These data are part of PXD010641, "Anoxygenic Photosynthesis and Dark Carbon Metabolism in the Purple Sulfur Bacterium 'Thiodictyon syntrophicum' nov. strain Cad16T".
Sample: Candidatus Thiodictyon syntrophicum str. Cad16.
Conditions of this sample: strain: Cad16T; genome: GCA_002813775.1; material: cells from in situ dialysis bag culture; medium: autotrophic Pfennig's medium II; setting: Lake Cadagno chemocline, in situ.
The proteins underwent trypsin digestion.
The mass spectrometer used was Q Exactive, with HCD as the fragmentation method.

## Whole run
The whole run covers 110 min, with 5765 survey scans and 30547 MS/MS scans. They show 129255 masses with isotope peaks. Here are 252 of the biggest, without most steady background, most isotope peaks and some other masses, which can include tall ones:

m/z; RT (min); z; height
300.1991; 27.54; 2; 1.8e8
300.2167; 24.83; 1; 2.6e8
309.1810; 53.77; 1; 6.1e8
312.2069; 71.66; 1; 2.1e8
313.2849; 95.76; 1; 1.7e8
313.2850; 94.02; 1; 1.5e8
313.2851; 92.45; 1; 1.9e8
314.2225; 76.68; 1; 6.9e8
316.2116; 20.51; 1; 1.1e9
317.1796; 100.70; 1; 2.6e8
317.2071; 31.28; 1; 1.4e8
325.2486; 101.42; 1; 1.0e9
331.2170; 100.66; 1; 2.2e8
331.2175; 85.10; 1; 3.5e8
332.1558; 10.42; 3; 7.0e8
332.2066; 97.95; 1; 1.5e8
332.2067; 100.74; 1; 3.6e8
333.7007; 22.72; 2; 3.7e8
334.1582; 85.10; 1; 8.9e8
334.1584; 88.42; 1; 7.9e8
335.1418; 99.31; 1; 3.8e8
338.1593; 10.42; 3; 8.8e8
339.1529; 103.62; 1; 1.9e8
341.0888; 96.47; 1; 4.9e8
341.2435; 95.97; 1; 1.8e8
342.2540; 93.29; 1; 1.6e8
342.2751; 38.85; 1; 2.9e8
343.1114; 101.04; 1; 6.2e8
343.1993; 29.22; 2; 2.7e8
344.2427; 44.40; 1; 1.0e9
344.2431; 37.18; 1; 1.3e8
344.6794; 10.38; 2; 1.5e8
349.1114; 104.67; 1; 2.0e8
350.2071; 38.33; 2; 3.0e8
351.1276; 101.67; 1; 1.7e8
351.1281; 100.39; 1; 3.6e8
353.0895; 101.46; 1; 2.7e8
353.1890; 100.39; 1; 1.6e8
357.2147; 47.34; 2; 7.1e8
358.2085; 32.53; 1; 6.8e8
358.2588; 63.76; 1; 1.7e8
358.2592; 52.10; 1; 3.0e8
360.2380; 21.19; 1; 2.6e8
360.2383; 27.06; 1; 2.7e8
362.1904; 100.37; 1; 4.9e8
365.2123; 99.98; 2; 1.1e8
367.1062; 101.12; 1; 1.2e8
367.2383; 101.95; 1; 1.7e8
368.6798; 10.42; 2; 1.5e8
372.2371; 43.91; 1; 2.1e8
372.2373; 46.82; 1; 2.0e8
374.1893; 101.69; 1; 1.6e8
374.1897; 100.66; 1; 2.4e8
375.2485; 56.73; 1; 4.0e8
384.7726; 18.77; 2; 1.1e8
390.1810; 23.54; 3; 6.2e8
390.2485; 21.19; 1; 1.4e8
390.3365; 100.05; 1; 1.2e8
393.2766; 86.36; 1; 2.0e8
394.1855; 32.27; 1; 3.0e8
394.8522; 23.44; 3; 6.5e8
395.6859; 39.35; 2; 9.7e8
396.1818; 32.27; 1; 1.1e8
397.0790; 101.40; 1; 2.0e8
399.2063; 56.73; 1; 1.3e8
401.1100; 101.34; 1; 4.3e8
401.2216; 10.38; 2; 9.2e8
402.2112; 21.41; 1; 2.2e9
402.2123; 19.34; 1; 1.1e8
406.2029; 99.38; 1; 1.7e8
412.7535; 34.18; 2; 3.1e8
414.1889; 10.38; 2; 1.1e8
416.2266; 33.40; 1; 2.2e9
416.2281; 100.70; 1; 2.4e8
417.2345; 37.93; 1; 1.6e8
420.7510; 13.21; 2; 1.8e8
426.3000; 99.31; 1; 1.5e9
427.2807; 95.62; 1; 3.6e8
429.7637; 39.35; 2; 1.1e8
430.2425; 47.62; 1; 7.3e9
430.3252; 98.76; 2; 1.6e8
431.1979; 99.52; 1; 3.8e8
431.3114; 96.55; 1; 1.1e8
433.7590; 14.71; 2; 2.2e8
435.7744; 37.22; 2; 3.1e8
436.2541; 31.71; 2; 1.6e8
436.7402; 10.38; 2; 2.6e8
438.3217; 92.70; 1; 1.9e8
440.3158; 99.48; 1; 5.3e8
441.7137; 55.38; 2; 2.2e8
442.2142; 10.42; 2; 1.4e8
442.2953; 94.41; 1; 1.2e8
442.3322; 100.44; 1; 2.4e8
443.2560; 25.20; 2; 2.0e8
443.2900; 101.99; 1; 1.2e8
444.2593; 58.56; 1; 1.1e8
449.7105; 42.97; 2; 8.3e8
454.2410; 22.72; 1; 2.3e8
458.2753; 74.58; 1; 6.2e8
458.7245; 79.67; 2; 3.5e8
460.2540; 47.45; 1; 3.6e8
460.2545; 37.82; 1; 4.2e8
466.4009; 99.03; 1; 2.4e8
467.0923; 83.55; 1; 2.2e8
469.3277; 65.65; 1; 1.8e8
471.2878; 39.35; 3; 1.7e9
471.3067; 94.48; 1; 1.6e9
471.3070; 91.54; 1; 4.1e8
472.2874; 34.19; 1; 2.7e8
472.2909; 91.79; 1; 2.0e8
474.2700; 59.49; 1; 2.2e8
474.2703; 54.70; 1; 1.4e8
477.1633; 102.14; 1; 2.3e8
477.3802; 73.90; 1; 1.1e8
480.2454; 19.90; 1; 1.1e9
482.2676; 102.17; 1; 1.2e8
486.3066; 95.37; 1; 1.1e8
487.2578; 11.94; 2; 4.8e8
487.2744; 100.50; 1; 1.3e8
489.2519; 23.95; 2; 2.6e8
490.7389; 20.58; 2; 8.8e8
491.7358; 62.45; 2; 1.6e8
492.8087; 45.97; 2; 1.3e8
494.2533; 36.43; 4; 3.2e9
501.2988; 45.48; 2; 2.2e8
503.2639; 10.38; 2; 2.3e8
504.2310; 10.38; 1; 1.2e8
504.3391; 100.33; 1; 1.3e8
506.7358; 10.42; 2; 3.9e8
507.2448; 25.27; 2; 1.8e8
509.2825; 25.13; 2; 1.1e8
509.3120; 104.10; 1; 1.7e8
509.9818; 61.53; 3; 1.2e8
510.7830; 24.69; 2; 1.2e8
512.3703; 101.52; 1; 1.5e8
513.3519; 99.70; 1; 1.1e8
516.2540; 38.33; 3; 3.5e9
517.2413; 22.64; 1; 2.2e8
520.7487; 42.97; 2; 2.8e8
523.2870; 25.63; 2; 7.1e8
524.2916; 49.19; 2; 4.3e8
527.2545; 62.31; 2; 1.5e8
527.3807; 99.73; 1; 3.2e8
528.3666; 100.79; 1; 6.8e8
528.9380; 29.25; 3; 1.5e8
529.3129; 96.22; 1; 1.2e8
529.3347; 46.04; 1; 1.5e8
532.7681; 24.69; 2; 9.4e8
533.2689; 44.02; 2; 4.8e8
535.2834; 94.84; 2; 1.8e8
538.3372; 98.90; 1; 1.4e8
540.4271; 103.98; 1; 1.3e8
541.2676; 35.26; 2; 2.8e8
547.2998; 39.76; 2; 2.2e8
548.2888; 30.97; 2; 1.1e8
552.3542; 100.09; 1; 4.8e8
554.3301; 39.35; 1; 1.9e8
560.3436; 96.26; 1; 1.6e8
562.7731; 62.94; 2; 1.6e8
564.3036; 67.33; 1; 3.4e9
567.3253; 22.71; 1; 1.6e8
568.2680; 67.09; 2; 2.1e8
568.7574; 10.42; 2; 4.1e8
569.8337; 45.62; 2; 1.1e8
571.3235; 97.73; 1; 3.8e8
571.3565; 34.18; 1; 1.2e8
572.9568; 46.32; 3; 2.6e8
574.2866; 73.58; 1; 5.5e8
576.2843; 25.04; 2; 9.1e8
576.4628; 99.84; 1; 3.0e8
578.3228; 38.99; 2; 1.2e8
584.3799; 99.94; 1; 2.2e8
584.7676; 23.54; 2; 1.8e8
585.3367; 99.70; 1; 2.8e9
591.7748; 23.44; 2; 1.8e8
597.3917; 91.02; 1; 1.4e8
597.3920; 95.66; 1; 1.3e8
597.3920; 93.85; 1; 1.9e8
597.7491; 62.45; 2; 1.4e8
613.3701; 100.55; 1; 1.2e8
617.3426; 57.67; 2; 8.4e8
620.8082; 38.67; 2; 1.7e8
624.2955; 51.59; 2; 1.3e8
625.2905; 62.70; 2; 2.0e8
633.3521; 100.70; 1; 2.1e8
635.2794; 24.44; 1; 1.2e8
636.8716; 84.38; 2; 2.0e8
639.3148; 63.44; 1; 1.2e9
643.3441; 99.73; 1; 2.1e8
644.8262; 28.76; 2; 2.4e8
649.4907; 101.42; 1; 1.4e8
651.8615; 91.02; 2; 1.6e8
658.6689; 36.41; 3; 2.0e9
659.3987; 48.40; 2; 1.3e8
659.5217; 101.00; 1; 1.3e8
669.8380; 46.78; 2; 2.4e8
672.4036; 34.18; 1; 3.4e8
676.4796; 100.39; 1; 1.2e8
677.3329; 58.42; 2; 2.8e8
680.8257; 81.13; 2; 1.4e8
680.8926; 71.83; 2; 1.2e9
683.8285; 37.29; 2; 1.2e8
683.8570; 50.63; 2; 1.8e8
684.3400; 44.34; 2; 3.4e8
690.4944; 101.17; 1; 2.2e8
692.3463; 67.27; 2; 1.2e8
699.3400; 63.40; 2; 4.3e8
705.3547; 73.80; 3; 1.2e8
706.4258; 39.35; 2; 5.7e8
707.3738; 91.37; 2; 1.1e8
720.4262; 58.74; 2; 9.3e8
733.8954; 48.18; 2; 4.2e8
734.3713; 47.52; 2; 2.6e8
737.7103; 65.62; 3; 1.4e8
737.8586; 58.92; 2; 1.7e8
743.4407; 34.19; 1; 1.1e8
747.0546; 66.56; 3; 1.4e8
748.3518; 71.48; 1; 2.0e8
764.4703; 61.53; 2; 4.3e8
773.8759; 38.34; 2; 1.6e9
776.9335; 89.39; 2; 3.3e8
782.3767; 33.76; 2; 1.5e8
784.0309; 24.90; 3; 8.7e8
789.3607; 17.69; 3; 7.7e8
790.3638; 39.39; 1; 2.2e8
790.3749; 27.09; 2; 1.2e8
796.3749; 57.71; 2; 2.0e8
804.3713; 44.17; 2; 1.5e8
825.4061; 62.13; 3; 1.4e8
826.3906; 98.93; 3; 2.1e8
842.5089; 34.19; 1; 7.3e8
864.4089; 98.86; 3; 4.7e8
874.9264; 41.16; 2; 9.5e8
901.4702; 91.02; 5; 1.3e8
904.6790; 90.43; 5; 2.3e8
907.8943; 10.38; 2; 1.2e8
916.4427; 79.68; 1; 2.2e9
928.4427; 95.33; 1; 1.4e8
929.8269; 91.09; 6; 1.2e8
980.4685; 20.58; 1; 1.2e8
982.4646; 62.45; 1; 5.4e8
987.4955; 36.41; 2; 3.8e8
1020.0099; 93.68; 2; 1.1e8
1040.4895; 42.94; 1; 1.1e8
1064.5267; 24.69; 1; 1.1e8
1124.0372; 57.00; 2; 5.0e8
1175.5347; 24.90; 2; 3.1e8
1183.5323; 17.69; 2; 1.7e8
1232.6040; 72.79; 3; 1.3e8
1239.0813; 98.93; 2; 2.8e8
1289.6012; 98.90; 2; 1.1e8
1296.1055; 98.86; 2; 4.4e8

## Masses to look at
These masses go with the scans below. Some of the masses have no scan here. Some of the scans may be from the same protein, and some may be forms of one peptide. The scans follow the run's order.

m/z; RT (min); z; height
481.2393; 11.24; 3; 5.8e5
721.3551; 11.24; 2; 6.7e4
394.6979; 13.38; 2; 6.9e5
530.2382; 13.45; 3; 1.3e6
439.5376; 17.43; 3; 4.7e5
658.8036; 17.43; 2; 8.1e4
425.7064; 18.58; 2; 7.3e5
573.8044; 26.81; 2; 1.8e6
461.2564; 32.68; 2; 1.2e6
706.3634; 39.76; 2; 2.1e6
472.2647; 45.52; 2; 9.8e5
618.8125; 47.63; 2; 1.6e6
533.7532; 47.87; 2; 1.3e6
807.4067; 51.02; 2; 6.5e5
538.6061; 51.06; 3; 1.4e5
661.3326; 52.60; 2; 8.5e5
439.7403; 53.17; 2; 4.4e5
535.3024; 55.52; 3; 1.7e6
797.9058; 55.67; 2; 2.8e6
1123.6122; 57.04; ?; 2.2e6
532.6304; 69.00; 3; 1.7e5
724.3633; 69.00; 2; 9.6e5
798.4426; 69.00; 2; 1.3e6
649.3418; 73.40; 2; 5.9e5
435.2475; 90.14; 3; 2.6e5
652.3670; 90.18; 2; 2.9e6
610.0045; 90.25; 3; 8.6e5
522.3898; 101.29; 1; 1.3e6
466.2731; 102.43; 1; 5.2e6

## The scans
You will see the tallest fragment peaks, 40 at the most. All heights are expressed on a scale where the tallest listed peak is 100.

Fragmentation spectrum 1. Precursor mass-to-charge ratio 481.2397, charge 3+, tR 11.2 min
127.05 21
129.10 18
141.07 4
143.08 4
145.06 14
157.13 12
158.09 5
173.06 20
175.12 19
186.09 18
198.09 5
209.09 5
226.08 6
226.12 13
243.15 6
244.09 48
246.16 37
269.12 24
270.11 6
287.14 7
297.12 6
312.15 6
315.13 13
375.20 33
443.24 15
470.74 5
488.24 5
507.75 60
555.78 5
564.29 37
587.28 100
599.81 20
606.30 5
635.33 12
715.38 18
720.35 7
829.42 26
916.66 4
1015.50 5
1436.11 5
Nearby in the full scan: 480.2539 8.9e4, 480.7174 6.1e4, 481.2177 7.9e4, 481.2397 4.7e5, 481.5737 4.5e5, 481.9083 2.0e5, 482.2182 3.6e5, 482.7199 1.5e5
Possible identities: {"GDAALGQNKPDEAR": 0.99}
Assignments: 143.08: int. AA | 145.06: a2 | 158.09: y1-NH3 | 173.06: b2 | 175.12: y1 | 186.09: int. GQ | 226.08: b3-H2O | 243.15: int. NK | 244.09: b3 | 246.16: y2 | 287.14: a4 | 297.12: b4-H2O | 315.13: b4 | 375.20: y3 | 507.75: y9²⁺ | 555.78: y10-NH3²⁺ | 564.29: y10²⁺ | 587.28: y5 | 599.81: y11²⁺ | 635.33: y12²⁺ | 715.38: y6 | 829.42: y7

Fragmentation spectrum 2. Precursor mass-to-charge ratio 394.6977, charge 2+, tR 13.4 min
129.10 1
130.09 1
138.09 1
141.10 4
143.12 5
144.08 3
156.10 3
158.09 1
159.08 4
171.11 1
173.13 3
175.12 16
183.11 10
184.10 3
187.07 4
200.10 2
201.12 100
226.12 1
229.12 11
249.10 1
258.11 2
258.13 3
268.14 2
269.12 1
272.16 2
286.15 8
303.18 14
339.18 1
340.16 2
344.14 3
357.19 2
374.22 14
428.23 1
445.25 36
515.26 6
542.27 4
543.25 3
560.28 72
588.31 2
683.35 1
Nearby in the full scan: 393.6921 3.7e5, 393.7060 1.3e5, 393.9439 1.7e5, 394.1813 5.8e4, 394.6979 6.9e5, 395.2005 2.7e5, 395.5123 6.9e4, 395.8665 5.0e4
Possible identities: {"DLDAAQR": 0.99}
Assignments: 158.09: y1-NH3 | 159.08: int. DA-CO | 175.12: y1 | 187.07: int. DA | 200.10: int. AQ | 201.12: a2 | 229.12: b2 | 258.11: int. DAA | 286.15: y2-NH3 | 303.18: y2 | 344.14: b3 | 357.19: y3-NH3 | 374.22: y3 | 428.23: y4-NH3 | 445.25: y4 | 542.27: y5-H2O | 543.25: y5-NH3 | 560.28: y5

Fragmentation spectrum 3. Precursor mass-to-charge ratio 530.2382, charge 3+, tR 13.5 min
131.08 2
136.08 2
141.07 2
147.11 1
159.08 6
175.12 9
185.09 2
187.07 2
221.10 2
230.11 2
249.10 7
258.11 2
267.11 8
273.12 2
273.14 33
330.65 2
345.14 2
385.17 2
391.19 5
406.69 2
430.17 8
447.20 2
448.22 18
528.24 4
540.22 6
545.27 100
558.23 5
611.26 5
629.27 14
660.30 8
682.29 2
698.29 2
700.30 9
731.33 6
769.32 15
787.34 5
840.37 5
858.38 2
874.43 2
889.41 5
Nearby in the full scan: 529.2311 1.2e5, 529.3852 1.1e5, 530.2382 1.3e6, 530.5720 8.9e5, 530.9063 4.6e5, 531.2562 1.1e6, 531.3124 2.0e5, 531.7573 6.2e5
Possible identities: {"EHYQAASAADPGSER": 0.99}
Assignments: 131.08: int. AS-CO | 136.08: imm. Y | 141.07: int. AS-H2O | 159.08: int. AS | 175.12: y1 | 187.07: int. AD | 230.11: int. AAS | 249.10: b2-H2O | 258.11: int. AAD | 267.11: b2 | 273.14: y5²⁺ | 330.65: y6²⁺ | 345.14: int. SAAD | 385.17: b7-H2O²⁺ | 391.19: y3 | 430.17: b3 | 448.22: y4 | 528.24: y5-NH3 | 540.22: b4-H2O | 545.27: y5 | 558.23: b4 | 611.26: b5-H2O | 629.27: b5 | 660.30: y6 | 682.29: b6-H2O | 700.30: b6 | 731.33: y7 | 769.32: b7-H2O | 787.34: b7 | 840.37: b8-H2O | 858.38: b8 | 889.41: y9

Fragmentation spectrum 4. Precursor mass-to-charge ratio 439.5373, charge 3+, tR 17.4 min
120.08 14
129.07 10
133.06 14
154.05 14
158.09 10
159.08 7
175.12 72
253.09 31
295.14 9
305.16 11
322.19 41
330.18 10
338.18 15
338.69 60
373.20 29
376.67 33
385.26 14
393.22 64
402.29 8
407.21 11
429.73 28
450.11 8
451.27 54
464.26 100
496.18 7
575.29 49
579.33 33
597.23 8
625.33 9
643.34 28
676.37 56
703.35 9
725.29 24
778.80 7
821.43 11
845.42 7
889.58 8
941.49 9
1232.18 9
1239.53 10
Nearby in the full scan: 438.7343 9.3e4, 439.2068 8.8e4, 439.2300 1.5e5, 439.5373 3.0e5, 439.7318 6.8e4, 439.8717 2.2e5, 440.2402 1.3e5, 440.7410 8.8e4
Possible identities: {"DQDHTGAQAAFR": 0.99}
Assignments: 120.08: imm. F | 129.07: int. GA | 158.09: y1-NH3 | 159.08: int. TG | 175.12: y1 | 253.09: int. DH | 305.16: y2-NH3 | 322.19: y2 | 393.22: y3 | 464.26: y4 | 496.18: b4 | 575.29: y5-NH3 | 597.23: b5 | 703.35: y7-NH3 | 725.29: b7 | 821.43: y8

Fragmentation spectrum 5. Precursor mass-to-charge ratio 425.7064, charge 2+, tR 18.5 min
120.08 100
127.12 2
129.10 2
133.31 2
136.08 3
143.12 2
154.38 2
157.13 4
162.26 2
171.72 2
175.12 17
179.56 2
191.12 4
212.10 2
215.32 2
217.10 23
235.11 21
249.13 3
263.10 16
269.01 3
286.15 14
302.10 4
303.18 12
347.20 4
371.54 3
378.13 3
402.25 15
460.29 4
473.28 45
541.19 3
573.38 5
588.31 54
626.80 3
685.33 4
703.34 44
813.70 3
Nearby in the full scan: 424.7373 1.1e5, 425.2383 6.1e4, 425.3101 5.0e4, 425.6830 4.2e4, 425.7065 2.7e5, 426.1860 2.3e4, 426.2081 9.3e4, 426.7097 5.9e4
Possible identities: {"FDDAVQR": 0.99}
Assignments: 120.08: imm. F | 175.12: y1 | 235.11: a2 | 263.10: b2 | 286.15: y2-NH3 | 302.10: int. DDA | 303.18: y2 | 378.13: b3 | 402.25: y3 | 473.28: y4 | 588.31: y5 | 685.33: y6-H2O | 703.34: y6

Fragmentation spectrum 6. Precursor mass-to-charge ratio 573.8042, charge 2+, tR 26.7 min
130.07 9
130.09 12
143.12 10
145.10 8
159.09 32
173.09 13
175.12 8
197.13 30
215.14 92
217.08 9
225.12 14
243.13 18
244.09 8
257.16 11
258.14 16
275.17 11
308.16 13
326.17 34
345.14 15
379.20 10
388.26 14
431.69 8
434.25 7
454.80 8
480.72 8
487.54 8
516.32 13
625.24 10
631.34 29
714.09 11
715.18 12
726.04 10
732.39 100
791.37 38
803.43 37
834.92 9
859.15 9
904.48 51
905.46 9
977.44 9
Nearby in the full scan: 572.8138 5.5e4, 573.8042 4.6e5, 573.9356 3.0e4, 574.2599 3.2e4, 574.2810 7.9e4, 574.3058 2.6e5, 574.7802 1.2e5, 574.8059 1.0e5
Possible identities: {"ELTATDQIQK": 0.99}
Assignments: 130.09: y1-NH3 | 145.10: int. TA-CO | 173.09: int. TA | 215.14: a2 | 217.08: int. TD | 225.12: b2-H2O | 243.13: b2 | 244.09: int. DQ | 257.16: y2-H2O | 258.14: y2-NH3 | 275.17: y2 | 326.17: b3-H2O | 345.14: int. TDQ | 388.26: y3 | 516.32: y4 | 631.34: y5 | 732.39: y6 | 803.43: y7 | 904.48: y8

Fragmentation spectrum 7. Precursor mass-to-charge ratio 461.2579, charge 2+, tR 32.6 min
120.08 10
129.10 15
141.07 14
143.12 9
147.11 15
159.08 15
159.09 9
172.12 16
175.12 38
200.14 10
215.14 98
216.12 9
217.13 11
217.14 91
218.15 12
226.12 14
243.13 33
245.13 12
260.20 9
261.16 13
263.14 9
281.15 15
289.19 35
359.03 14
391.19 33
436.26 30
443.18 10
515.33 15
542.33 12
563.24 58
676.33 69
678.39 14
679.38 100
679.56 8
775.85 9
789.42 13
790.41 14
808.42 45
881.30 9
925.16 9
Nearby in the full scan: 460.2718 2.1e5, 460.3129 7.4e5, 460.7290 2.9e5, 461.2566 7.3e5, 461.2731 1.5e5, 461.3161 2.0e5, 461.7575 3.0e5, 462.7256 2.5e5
Possible identities: {"IEGSVFAAK": 0.95}
Assignments: 120.08: imm. F | 129.10: y1-H2O | 147.11: y1 | 200.14: y2-H2O | 215.14: a2 | 218.15: y2 | 243.13: b2 | 289.19: y3 | 436.26: y4 | 679.38: y7 | 790.41: y8-H2O | 808.42: y8

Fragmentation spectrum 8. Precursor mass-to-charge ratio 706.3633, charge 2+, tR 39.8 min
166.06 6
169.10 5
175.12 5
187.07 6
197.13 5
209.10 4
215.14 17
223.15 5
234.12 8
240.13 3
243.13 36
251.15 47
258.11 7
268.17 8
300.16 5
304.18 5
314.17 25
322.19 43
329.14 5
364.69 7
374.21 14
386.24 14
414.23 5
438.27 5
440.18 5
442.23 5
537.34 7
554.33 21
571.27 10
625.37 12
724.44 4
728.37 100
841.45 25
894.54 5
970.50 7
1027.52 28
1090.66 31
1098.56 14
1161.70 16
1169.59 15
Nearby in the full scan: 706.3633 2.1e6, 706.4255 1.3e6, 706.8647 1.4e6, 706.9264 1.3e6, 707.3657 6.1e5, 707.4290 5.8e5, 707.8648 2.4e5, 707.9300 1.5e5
Possible identities: {"LEAAGELPAADQAR": 0.99}
Assignments: 169.10: int. PA | 175.12: y1 | 187.07: int. GE | 215.14: a2 | 240.13: int. PAA | 243.13: b2 | 258.11: int. AGE | 300.16: int. GEL | 314.17: b3 | 329.14: int. EAAG | 364.69: y7²⁺ | 374.21: y3 | 414.23: a5 | 442.23: b5 | 571.27: b6 | 728.37: y7 | 841.45: y8 | 970.50: y9 | 1027.52: y10 | 1098.56: y11 | 1169.59: y12
Likely co-fragmented peptide: LHAPVAVVAPAPAAK (2+), giving 251.15: b2 | 322.19: b3 | 386.24: y4 | 554.33: y6 | 625.37: y7 | 724.44: y8 | 894.54: y10 | 1090.66: y12 | 1161.70: y13

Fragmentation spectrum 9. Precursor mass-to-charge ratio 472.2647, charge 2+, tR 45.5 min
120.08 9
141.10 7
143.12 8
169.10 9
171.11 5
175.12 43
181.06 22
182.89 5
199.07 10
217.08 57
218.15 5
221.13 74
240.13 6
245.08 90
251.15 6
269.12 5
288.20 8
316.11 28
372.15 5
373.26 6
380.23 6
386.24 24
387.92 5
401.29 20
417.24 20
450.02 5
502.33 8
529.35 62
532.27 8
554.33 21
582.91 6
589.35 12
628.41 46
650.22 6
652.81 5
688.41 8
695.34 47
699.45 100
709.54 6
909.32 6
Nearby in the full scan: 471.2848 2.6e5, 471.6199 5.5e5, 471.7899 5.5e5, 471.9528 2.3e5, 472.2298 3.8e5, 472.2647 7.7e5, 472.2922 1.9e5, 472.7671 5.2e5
Possible identities: {"DEAVQILR": 0.99}
Assignments: 143.12: int. AV-CO | 171.11: int. AV | 175.12: y1 | 217.08: a2 | 245.08: b2 | 288.20: y2 | 316.11: b3 | 401.29: y3 | 529.35: y4 | 628.41: y5 | 699.45: y6
Likely co-fragmented peptide: LHAPVAVVAPAPAAK (3+), giving 218.15: y2 | 251.15: b2 | 386.24: y4 | 554.33: y6 | 589.35: b6 | 688.41: b7

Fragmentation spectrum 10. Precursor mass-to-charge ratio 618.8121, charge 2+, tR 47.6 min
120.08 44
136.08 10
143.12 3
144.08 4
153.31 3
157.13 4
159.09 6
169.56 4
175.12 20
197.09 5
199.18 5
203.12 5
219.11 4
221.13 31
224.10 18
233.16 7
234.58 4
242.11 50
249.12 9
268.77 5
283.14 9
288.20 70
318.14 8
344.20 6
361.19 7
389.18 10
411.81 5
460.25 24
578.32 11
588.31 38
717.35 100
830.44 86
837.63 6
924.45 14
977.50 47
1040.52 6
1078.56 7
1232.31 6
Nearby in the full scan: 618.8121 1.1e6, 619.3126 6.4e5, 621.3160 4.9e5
Possible identities: {"ASTFLEQGDLR": 0.99}
Assignments: 120.08: imm. F | 175.12: y1 | 221.13: int. TF-CO | 242.11: b3-H2O | 249.12: int. TF | 288.20: y2 | 389.18: b4-H2O | 460.25: y4 | 588.31: y5 | 717.35: y6 | 830.44: y7 | 977.50: y8 | 1078.56: y9

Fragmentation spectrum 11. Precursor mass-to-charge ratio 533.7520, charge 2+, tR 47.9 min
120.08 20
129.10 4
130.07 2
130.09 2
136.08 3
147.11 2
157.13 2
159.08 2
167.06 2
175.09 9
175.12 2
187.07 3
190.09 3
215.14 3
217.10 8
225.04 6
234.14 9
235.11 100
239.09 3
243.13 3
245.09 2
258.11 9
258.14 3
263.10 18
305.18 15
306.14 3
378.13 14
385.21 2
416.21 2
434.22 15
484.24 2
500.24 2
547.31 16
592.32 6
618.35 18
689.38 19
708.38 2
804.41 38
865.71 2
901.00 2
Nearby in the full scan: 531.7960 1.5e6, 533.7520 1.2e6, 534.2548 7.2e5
Possible identities: {"DFDAALEASK": 0.90}
Assignments: 120.08: imm. F | 129.10: y1-H2O | 130.09: y1-NH3 | 147.11: y1 | 159.08: int. AS | 187.07: int. DA | 215.14: int. LE-CO | 234.14: y2 | 235.11: a2 | 243.13: int. LE | 245.09: b2-H2O | 258.11: int. DAA | 263.10: b2 | 305.18: y3 | 378.13: b3 | 385.21: int. AALE | 416.21: y4-H2O | 434.22: y4 | 547.31: y5 | 618.35: y6 | 689.38: y7 | 804.41: y8

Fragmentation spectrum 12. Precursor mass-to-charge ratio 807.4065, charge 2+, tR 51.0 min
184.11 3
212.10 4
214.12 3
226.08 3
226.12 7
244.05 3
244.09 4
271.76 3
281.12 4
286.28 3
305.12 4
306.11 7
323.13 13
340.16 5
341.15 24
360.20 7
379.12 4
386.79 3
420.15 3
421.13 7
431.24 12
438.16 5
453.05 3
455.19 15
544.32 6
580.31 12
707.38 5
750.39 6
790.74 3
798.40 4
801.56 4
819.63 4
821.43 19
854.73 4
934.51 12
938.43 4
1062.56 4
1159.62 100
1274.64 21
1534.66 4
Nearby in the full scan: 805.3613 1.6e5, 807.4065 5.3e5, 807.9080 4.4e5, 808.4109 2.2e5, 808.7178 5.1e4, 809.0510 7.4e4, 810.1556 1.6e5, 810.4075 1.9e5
Possible identities: {"NPQDPQLNYLAGGAR": 0.99}
Assignments: 184.11: a2 | 212.10: b2 | 226.12: int. PQ | 244.09: int. QD | 323.13: b3-NH3 | 340.16: b3 | 341.15: int. PQD | 360.20: y4 | 431.24: y5 | 438.16: b4-NH3 | 455.19: b4 | 544.32: y6 | 580.31: y11²⁺ | 707.38: y7 | 750.39: y14²⁺ | 798.40: prec-H2O²⁺ | 821.43: y8 | 934.51: y9 | 1062.56: y10 | 1159.62: y11 | 1274.64: y12

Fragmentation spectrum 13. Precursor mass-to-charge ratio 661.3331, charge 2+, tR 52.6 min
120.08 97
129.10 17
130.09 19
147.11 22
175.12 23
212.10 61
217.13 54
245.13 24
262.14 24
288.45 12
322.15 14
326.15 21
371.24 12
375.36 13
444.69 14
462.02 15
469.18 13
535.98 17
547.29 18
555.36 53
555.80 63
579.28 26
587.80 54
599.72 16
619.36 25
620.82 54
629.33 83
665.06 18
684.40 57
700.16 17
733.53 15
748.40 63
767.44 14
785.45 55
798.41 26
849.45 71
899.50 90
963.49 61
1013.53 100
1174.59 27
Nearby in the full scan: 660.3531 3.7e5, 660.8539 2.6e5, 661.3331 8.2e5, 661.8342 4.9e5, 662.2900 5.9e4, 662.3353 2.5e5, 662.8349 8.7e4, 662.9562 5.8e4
Possible identities: {"FPNNTEALLM(+15.99)R": 0.99}
Assignments: 120.08: imm. F | 175.12: y1 | 217.13: a2 | 245.13: b2 | 322.15: y2 | 326.15: int. PNN | 371.24: y3-CH4SO | 555.36: y5-CH4SO | 555.80: y10-CH4SO²⁺ | 579.28: y10-NH3²⁺ | 587.80: y10²⁺ | 619.36: y5 | 629.33: prec-CH4SO²⁺ | 684.40: y6-CH4SO | 748.40: y6 | 785.45: y7-CH4SO | 849.45: y7 | 899.50: y8-CH4SO | 963.49: y8 | 1013.53: y9-CH4SO | 1174.59: y10

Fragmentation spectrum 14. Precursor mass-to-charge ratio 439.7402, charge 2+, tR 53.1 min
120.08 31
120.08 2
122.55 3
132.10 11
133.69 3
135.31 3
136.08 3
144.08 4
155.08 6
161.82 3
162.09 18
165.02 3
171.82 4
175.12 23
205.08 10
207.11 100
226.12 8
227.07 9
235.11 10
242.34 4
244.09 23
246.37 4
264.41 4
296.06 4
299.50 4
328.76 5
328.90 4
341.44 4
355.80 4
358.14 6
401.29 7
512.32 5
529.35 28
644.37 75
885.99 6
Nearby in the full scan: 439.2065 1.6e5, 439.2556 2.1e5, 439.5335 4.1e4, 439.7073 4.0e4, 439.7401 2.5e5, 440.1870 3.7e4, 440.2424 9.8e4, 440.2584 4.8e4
Possible identities: {"SFDQLLR": 0.75}
Assignments: 120.08: imm. F | 175.12: y1 | 207.11: a2 | 235.11: b2 | 244.09: int. DQ | 401.29: y3 | 512.32: y4-NH3 | 529.35: y4 | 644.37: y5

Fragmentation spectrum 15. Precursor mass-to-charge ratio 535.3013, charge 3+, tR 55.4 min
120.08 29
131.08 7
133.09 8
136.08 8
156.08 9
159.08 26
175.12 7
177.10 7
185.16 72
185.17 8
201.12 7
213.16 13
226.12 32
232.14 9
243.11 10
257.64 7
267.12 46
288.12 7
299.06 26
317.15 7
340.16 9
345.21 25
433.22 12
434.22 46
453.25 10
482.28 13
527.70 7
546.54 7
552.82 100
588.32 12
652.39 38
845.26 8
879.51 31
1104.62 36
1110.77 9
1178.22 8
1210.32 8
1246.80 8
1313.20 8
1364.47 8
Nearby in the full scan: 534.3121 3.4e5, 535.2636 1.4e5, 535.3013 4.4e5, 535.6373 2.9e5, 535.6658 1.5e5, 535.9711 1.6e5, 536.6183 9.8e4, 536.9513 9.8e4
Possible identities: {"VLSAEPQNLVAHLGR": 0.99}
Assignments: 131.08: int. SA-CO | 159.08: int. SA | 175.12: y1 | 185.16: a2 | 201.12: int. LS | 213.16: b2 | 226.12: int. PQ | 232.14: y2 | 243.11: int. QN | 288.12: int. SAE | 340.16: int. PQN | 453.25: int. PQNL | 482.28: y4 | 552.82: y10²⁺ | 652.39: y6 | 879.51: y8 | 1104.62: y10

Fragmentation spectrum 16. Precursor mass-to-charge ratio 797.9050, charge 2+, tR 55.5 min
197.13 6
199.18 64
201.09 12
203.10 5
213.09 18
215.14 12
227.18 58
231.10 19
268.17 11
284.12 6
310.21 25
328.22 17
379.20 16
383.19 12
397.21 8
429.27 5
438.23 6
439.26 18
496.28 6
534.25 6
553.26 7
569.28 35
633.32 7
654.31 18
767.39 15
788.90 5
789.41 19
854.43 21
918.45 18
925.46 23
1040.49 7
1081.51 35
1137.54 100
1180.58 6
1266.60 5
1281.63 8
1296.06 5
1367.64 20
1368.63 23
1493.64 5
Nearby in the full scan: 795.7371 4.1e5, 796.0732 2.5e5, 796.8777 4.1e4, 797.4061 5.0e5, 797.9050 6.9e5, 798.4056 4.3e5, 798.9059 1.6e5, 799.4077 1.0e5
Possible identities: {"EAITVYEGVVNSDAK": 0.99}
Assignments: 201.09: b2 | 397.21: b4-H2O | 496.28: b5-H2O | 534.25: y5 | 633.32: y6 | 788.90: prec-H2O²⁺ | 789.41: y8 | 918.45: y9 | 1081.51: y10 | 1180.58: y11 | 1281.63: y12
Likely co-fragmented peptide: ILTEPDASLTDQYK (2+), giving 227.18: b2 | 328.22: b3 | 438.23: y3 | 553.26: y4 | 654.31: y5 | 767.39: y6 | 854.43: y7 | 925.46: y8 | 1040.49: y9 | 1137.54: y10 | 1367.64: y12

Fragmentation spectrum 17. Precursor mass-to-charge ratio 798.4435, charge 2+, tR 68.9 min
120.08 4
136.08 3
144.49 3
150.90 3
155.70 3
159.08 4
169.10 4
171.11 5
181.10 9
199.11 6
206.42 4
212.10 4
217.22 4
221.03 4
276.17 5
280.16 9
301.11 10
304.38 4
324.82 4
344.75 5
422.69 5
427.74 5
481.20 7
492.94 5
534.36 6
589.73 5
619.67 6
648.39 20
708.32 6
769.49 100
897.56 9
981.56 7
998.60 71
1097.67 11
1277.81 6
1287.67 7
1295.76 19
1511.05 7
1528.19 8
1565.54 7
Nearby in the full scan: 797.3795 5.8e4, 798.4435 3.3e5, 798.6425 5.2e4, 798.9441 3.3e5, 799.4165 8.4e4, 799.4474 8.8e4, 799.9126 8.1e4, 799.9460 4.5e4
Possible identities: {"DANPTVTQPGLLLTR": 0.90}
Assignments: 159.08: a2 | 171.11: int. GL | 181.10: int. PT-H2O | 199.11: int. PT | 212.10: int. NP | 276.17: y2 | 301.11: b3 | 481.20: b5-H2O | 648.39: y12²⁺ | 769.49: y7 | 897.56: y8 | 981.56: y9-NH3 | 998.60: y9 | 1097.67: y10 | 1295.76: y12

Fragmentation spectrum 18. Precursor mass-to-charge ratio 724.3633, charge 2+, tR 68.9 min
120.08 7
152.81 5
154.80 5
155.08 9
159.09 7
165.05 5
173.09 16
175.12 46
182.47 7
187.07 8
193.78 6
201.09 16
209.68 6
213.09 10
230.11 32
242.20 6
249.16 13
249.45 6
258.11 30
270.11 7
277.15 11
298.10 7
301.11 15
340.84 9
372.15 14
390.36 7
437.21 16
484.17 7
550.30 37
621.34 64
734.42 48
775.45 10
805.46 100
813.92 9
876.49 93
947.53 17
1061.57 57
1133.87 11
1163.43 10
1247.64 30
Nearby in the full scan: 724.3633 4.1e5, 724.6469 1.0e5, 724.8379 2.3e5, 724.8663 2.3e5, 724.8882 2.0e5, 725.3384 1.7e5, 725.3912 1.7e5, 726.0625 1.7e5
Possible identities: {"AEGENAAALALFDR": 0.99}
Assignments: 120.08: imm. F | 173.09: a2 | 175.12: y1 | 187.07: int. EG | 201.09: b2 | 230.11: a3 | 258.11: b3 | 301.11: int. GEN | 372.15: int. GENA | 437.21: y3 | 484.17: b5-NH3 | 550.30: y4 | 621.34: y5 | 734.42: y6 | 805.46: y7 | 876.49: y8 | 947.53: y9 | 1061.57: y10 | 1247.64: y12

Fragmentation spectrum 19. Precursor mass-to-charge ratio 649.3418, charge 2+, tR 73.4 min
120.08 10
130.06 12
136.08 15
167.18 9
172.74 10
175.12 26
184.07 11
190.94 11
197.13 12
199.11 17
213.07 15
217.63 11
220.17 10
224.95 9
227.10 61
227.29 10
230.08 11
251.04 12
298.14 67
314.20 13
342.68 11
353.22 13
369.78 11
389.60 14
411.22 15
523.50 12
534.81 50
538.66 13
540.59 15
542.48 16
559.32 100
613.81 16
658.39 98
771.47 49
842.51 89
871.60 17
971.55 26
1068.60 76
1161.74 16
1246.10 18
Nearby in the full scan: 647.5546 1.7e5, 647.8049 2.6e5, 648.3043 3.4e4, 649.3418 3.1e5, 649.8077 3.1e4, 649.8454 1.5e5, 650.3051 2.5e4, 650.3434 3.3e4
Possible identities: {"NDPEALVAALER": 0.99}
Assignments: 175.12: y1 | 199.11: int. PE-CO | 227.10: int. PE | 230.08: b2 | 298.14: int. PEA | 411.22: int. PEAL | 534.81: y10²⁺ | 559.32: y5 | 658.39: y6 | 771.47: y7 | 842.51: y8 | 971.55: y9 | 1068.60: y10

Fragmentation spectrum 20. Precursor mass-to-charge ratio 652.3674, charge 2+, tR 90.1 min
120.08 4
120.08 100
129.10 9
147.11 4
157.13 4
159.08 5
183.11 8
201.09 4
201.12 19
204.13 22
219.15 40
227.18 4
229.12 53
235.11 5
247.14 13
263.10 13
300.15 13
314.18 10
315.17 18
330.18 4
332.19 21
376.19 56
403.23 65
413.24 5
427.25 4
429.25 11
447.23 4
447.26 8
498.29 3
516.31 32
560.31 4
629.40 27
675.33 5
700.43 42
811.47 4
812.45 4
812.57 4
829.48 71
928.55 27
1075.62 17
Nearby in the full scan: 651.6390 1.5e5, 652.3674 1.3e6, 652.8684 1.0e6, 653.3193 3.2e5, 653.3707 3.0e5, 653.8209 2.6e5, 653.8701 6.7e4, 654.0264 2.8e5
Possible identities: {"LDFVEALIAQGK": 0.99}
Assignments: 120.08: imm. F | 129.10: y1-H2O | 147.11: y1 | 201.09: int. EA | 201.12: a2 | 204.13: y2 | 219.15: int. FV-CO | 227.18: int. LI | 229.12: b2 | 235.11: int. DF-CO | 247.14: int. FV | 263.10: int. DF | 300.15: int. VEA | 314.18: y3-H2O | 315.17: y3-NH3 | 332.19: y3 | 376.19: b3 | 403.23: y4 | 413.24: int. VEAL | 427.25: int. EALI | 447.23: int. FVEA | 516.31: y5 | 629.40: y6 | 675.33: b6 | 700.43: y7 | 811.47: y8-H2O | 812.45: y8-NH3 | 829.48: y8 | 928.55: y9 | 1075.62: y10

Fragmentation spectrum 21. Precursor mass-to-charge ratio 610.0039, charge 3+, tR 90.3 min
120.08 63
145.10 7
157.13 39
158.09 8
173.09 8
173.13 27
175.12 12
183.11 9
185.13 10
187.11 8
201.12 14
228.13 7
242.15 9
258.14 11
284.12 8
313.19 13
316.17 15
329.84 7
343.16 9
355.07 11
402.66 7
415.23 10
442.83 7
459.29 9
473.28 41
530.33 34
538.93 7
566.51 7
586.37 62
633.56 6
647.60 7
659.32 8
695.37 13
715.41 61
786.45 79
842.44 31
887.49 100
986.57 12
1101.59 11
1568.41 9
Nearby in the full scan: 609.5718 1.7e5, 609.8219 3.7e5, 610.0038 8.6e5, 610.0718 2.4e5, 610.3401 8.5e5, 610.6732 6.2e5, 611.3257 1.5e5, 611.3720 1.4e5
Possible identities: {"ALQVDPAFVTAEINLAR": 0.99}
Assignments: 120.08: imm. F | 145.10: int. TA-CO | 157.13: a2 | 158.09: y1-NH3 | 173.09: int. TA | 173.13: int. VT-CO | 175.12: y1 | 183.11: int. VT-H2O | 185.13: b2 | 201.12: int. VT | 228.13: int. QV | 242.15: int. LQ | 284.12: int. DPA | 313.19: b3 | 316.17: int. PAF | 343.16: int. QVD | 415.23: int. PAFV | 473.28: y4 | 586.37: y5 | 695.37: b7 | 715.41: y6 | 786.45: y7 | 842.44: b8 | 887.49: y8 | 986.57: y9

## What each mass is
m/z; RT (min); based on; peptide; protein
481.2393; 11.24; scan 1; GDAALGQNKPDEAR; Ancillary SecYEG translocon subunit/Cell division coordinator CpoB TPR domain-containing protein (A0A2K8U2M4)
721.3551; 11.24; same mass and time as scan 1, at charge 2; GDAALGQNKPDEAR; Ancillary SecYEG translocon subunit/Cell division coordinator CpoB TPR domain-containing protein (A0A2K8U2M4)
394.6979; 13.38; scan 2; DLDAAQR; Ancillary SecYEG translocon subunit/Cell division coordinator CpoB TPR domain-containing protein (A0A2K8U2M4)
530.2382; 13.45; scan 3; EHYQAASAADPGSER; Ancillary SecYEG translocon subunit/Cell division coordinator CpoB TPR domain-containing protein (A0A2K8U2M4)
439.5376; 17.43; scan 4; DQDHTGAQAAFR; Ancillary SecYEG translocon subunit/Cell division coordinator CpoB TPR domain-containing protein (A0A2K8U2M4)
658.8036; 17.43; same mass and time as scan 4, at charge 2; DQDHTGAQAAFR; Ancillary SecYEG translocon subunit/Cell division coordinator CpoB TPR domain-containing protein (A0A2K8U2M4)
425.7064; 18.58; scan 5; FDDAVQR; Ancillary SecYEG translocon subunit/Cell division coordinator CpoB TPR domain-containing protein (A0A2K8U2M4)
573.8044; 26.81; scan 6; ELTATDQIQK; Ancillary SecYEG translocon subunit/Cell division coordinator CpoB TPR domain-containing protein (A0A2K8U2M4)
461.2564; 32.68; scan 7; IEGSVFAAK; Ancillary SecYEG translocon subunit/Cell division coordinator CpoB TPR domain-containing protein (A0A2K8U2M4)
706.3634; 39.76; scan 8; LEAAGELPAADQAR; Ancillary SecYEG translocon subunit/Cell division coordinator CpoB TPR domain-containing protein (A0A2K8U2M4)
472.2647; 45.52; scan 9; DEAVQILR; Ancillary SecYEG translocon subunit/Cell division coordinator CpoB TPR domain-containing protein (A0A2K8U2M4)
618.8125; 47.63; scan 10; ASTFLEQGDLR; Ancillary SecYEG translocon subunit/Cell division coordinator CpoB TPR domain-containing protein (A0A2K8U2M4)
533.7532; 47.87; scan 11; DFDAALEASK; Ancillary SecYEG translocon subunit/Cell division coordinator CpoB TPR domain-containing protein (A0A2K8U2M4)
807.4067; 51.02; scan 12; NPQDPQLNYLAGGAR; Ancillary SecYEG translocon subunit/Cell division coordinator CpoB TPR domain-containing protein (A0A2K8U2M4)
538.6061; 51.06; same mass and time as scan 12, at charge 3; NPQDPQLNYLAGGAR; Ancillary SecYEG translocon subunit/Cell division coordinator CpoB TPR domain-containing protein (A0A2K8U2M4)
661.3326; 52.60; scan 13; FPNNTEALLM(+15.99)R; Ancillary SecYEG translocon subunit/Cell division coordinator CpoB TPR domain-containing protein (A0A2K8U2M4)
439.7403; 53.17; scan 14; SFDQLLR (uncertain); Ancillary SecYEG translocon subunit/Cell division coordinator CpoB TPR domain-containing protein (A0A2K8U2M4), if the peptide is right
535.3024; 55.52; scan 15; VLSAEPQNLVAHLGR; Ancillary SecYEG translocon subunit/Cell division coordinator CpoB TPR domain-containing protein (A0A2K8U2M4)
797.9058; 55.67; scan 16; EAITVYEGVVNSDAK; Ancillary SecYEG translocon subunit/Cell division coordinator CpoB TPR domain-containing protein (A0A2K8U2M4)
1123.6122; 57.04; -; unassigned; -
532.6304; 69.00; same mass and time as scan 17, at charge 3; DANPTVTQPGLLLTR; Ancillary SecYEG translocon subunit/Cell division coordinator CpoB TPR domain-containing protein (A0A2K8U2M4)
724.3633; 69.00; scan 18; AEGENAAALALFDR; Ancillary SecYEG translocon subunit/Cell division coordinator CpoB TPR domain-containing protein (A0A2K8U2M4)
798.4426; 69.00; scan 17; DANPTVTQPGLLLTR; Ancillary SecYEG translocon subunit/Cell division coordinator CpoB TPR domain-containing protein (A0A2K8U2M4)
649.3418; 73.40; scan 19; NDPEALVAALER; Ancillary SecYEG translocon subunit/Cell division coordinator CpoB TPR domain-containing protein (A0A2K8U2M4)
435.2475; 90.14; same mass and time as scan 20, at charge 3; LDFVEALIAQGK; Ancillary SecYEG translocon subunit/Cell division coordinator CpoB TPR domain-containing protein (A0A2K8U2M4)
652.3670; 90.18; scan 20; LDFVEALIAQGK; Ancillary SecYEG translocon subunit/Cell division coordinator CpoB TPR domain-containing protein (A0A2K8U2M4)
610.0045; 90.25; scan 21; ALQVDPAFVTAEINLAR; Ancillary SecYEG translocon subunit/Cell division coordinator CpoB TPR domain-containing protein (A0A2K8U2M4)
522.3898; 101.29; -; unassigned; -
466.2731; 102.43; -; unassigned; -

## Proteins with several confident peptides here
- Scans 1, 2, 3, 4, 5, 6, 7, 8, 9, 10, 11, 12, 13, 15, 16, 17, 18, 19, 20 and 21: 20 peptides of Ancillary SecYEG translocon subunit/Cell division coordinator CpoB TPR domain-containing protein (THSYN_01920, A0A2K8U2M4, Candidatus Thiodictyon). These scans cover residues 35-45, 100-132, 138-166, 195-205, 211-239, 255-264, 450-459, 495-511, 518-524, 551-562, 565-579, 635-649, 652-663, 712-720, 792-806 and 893-900 of its 924 residues. Scan 14 may belong here too.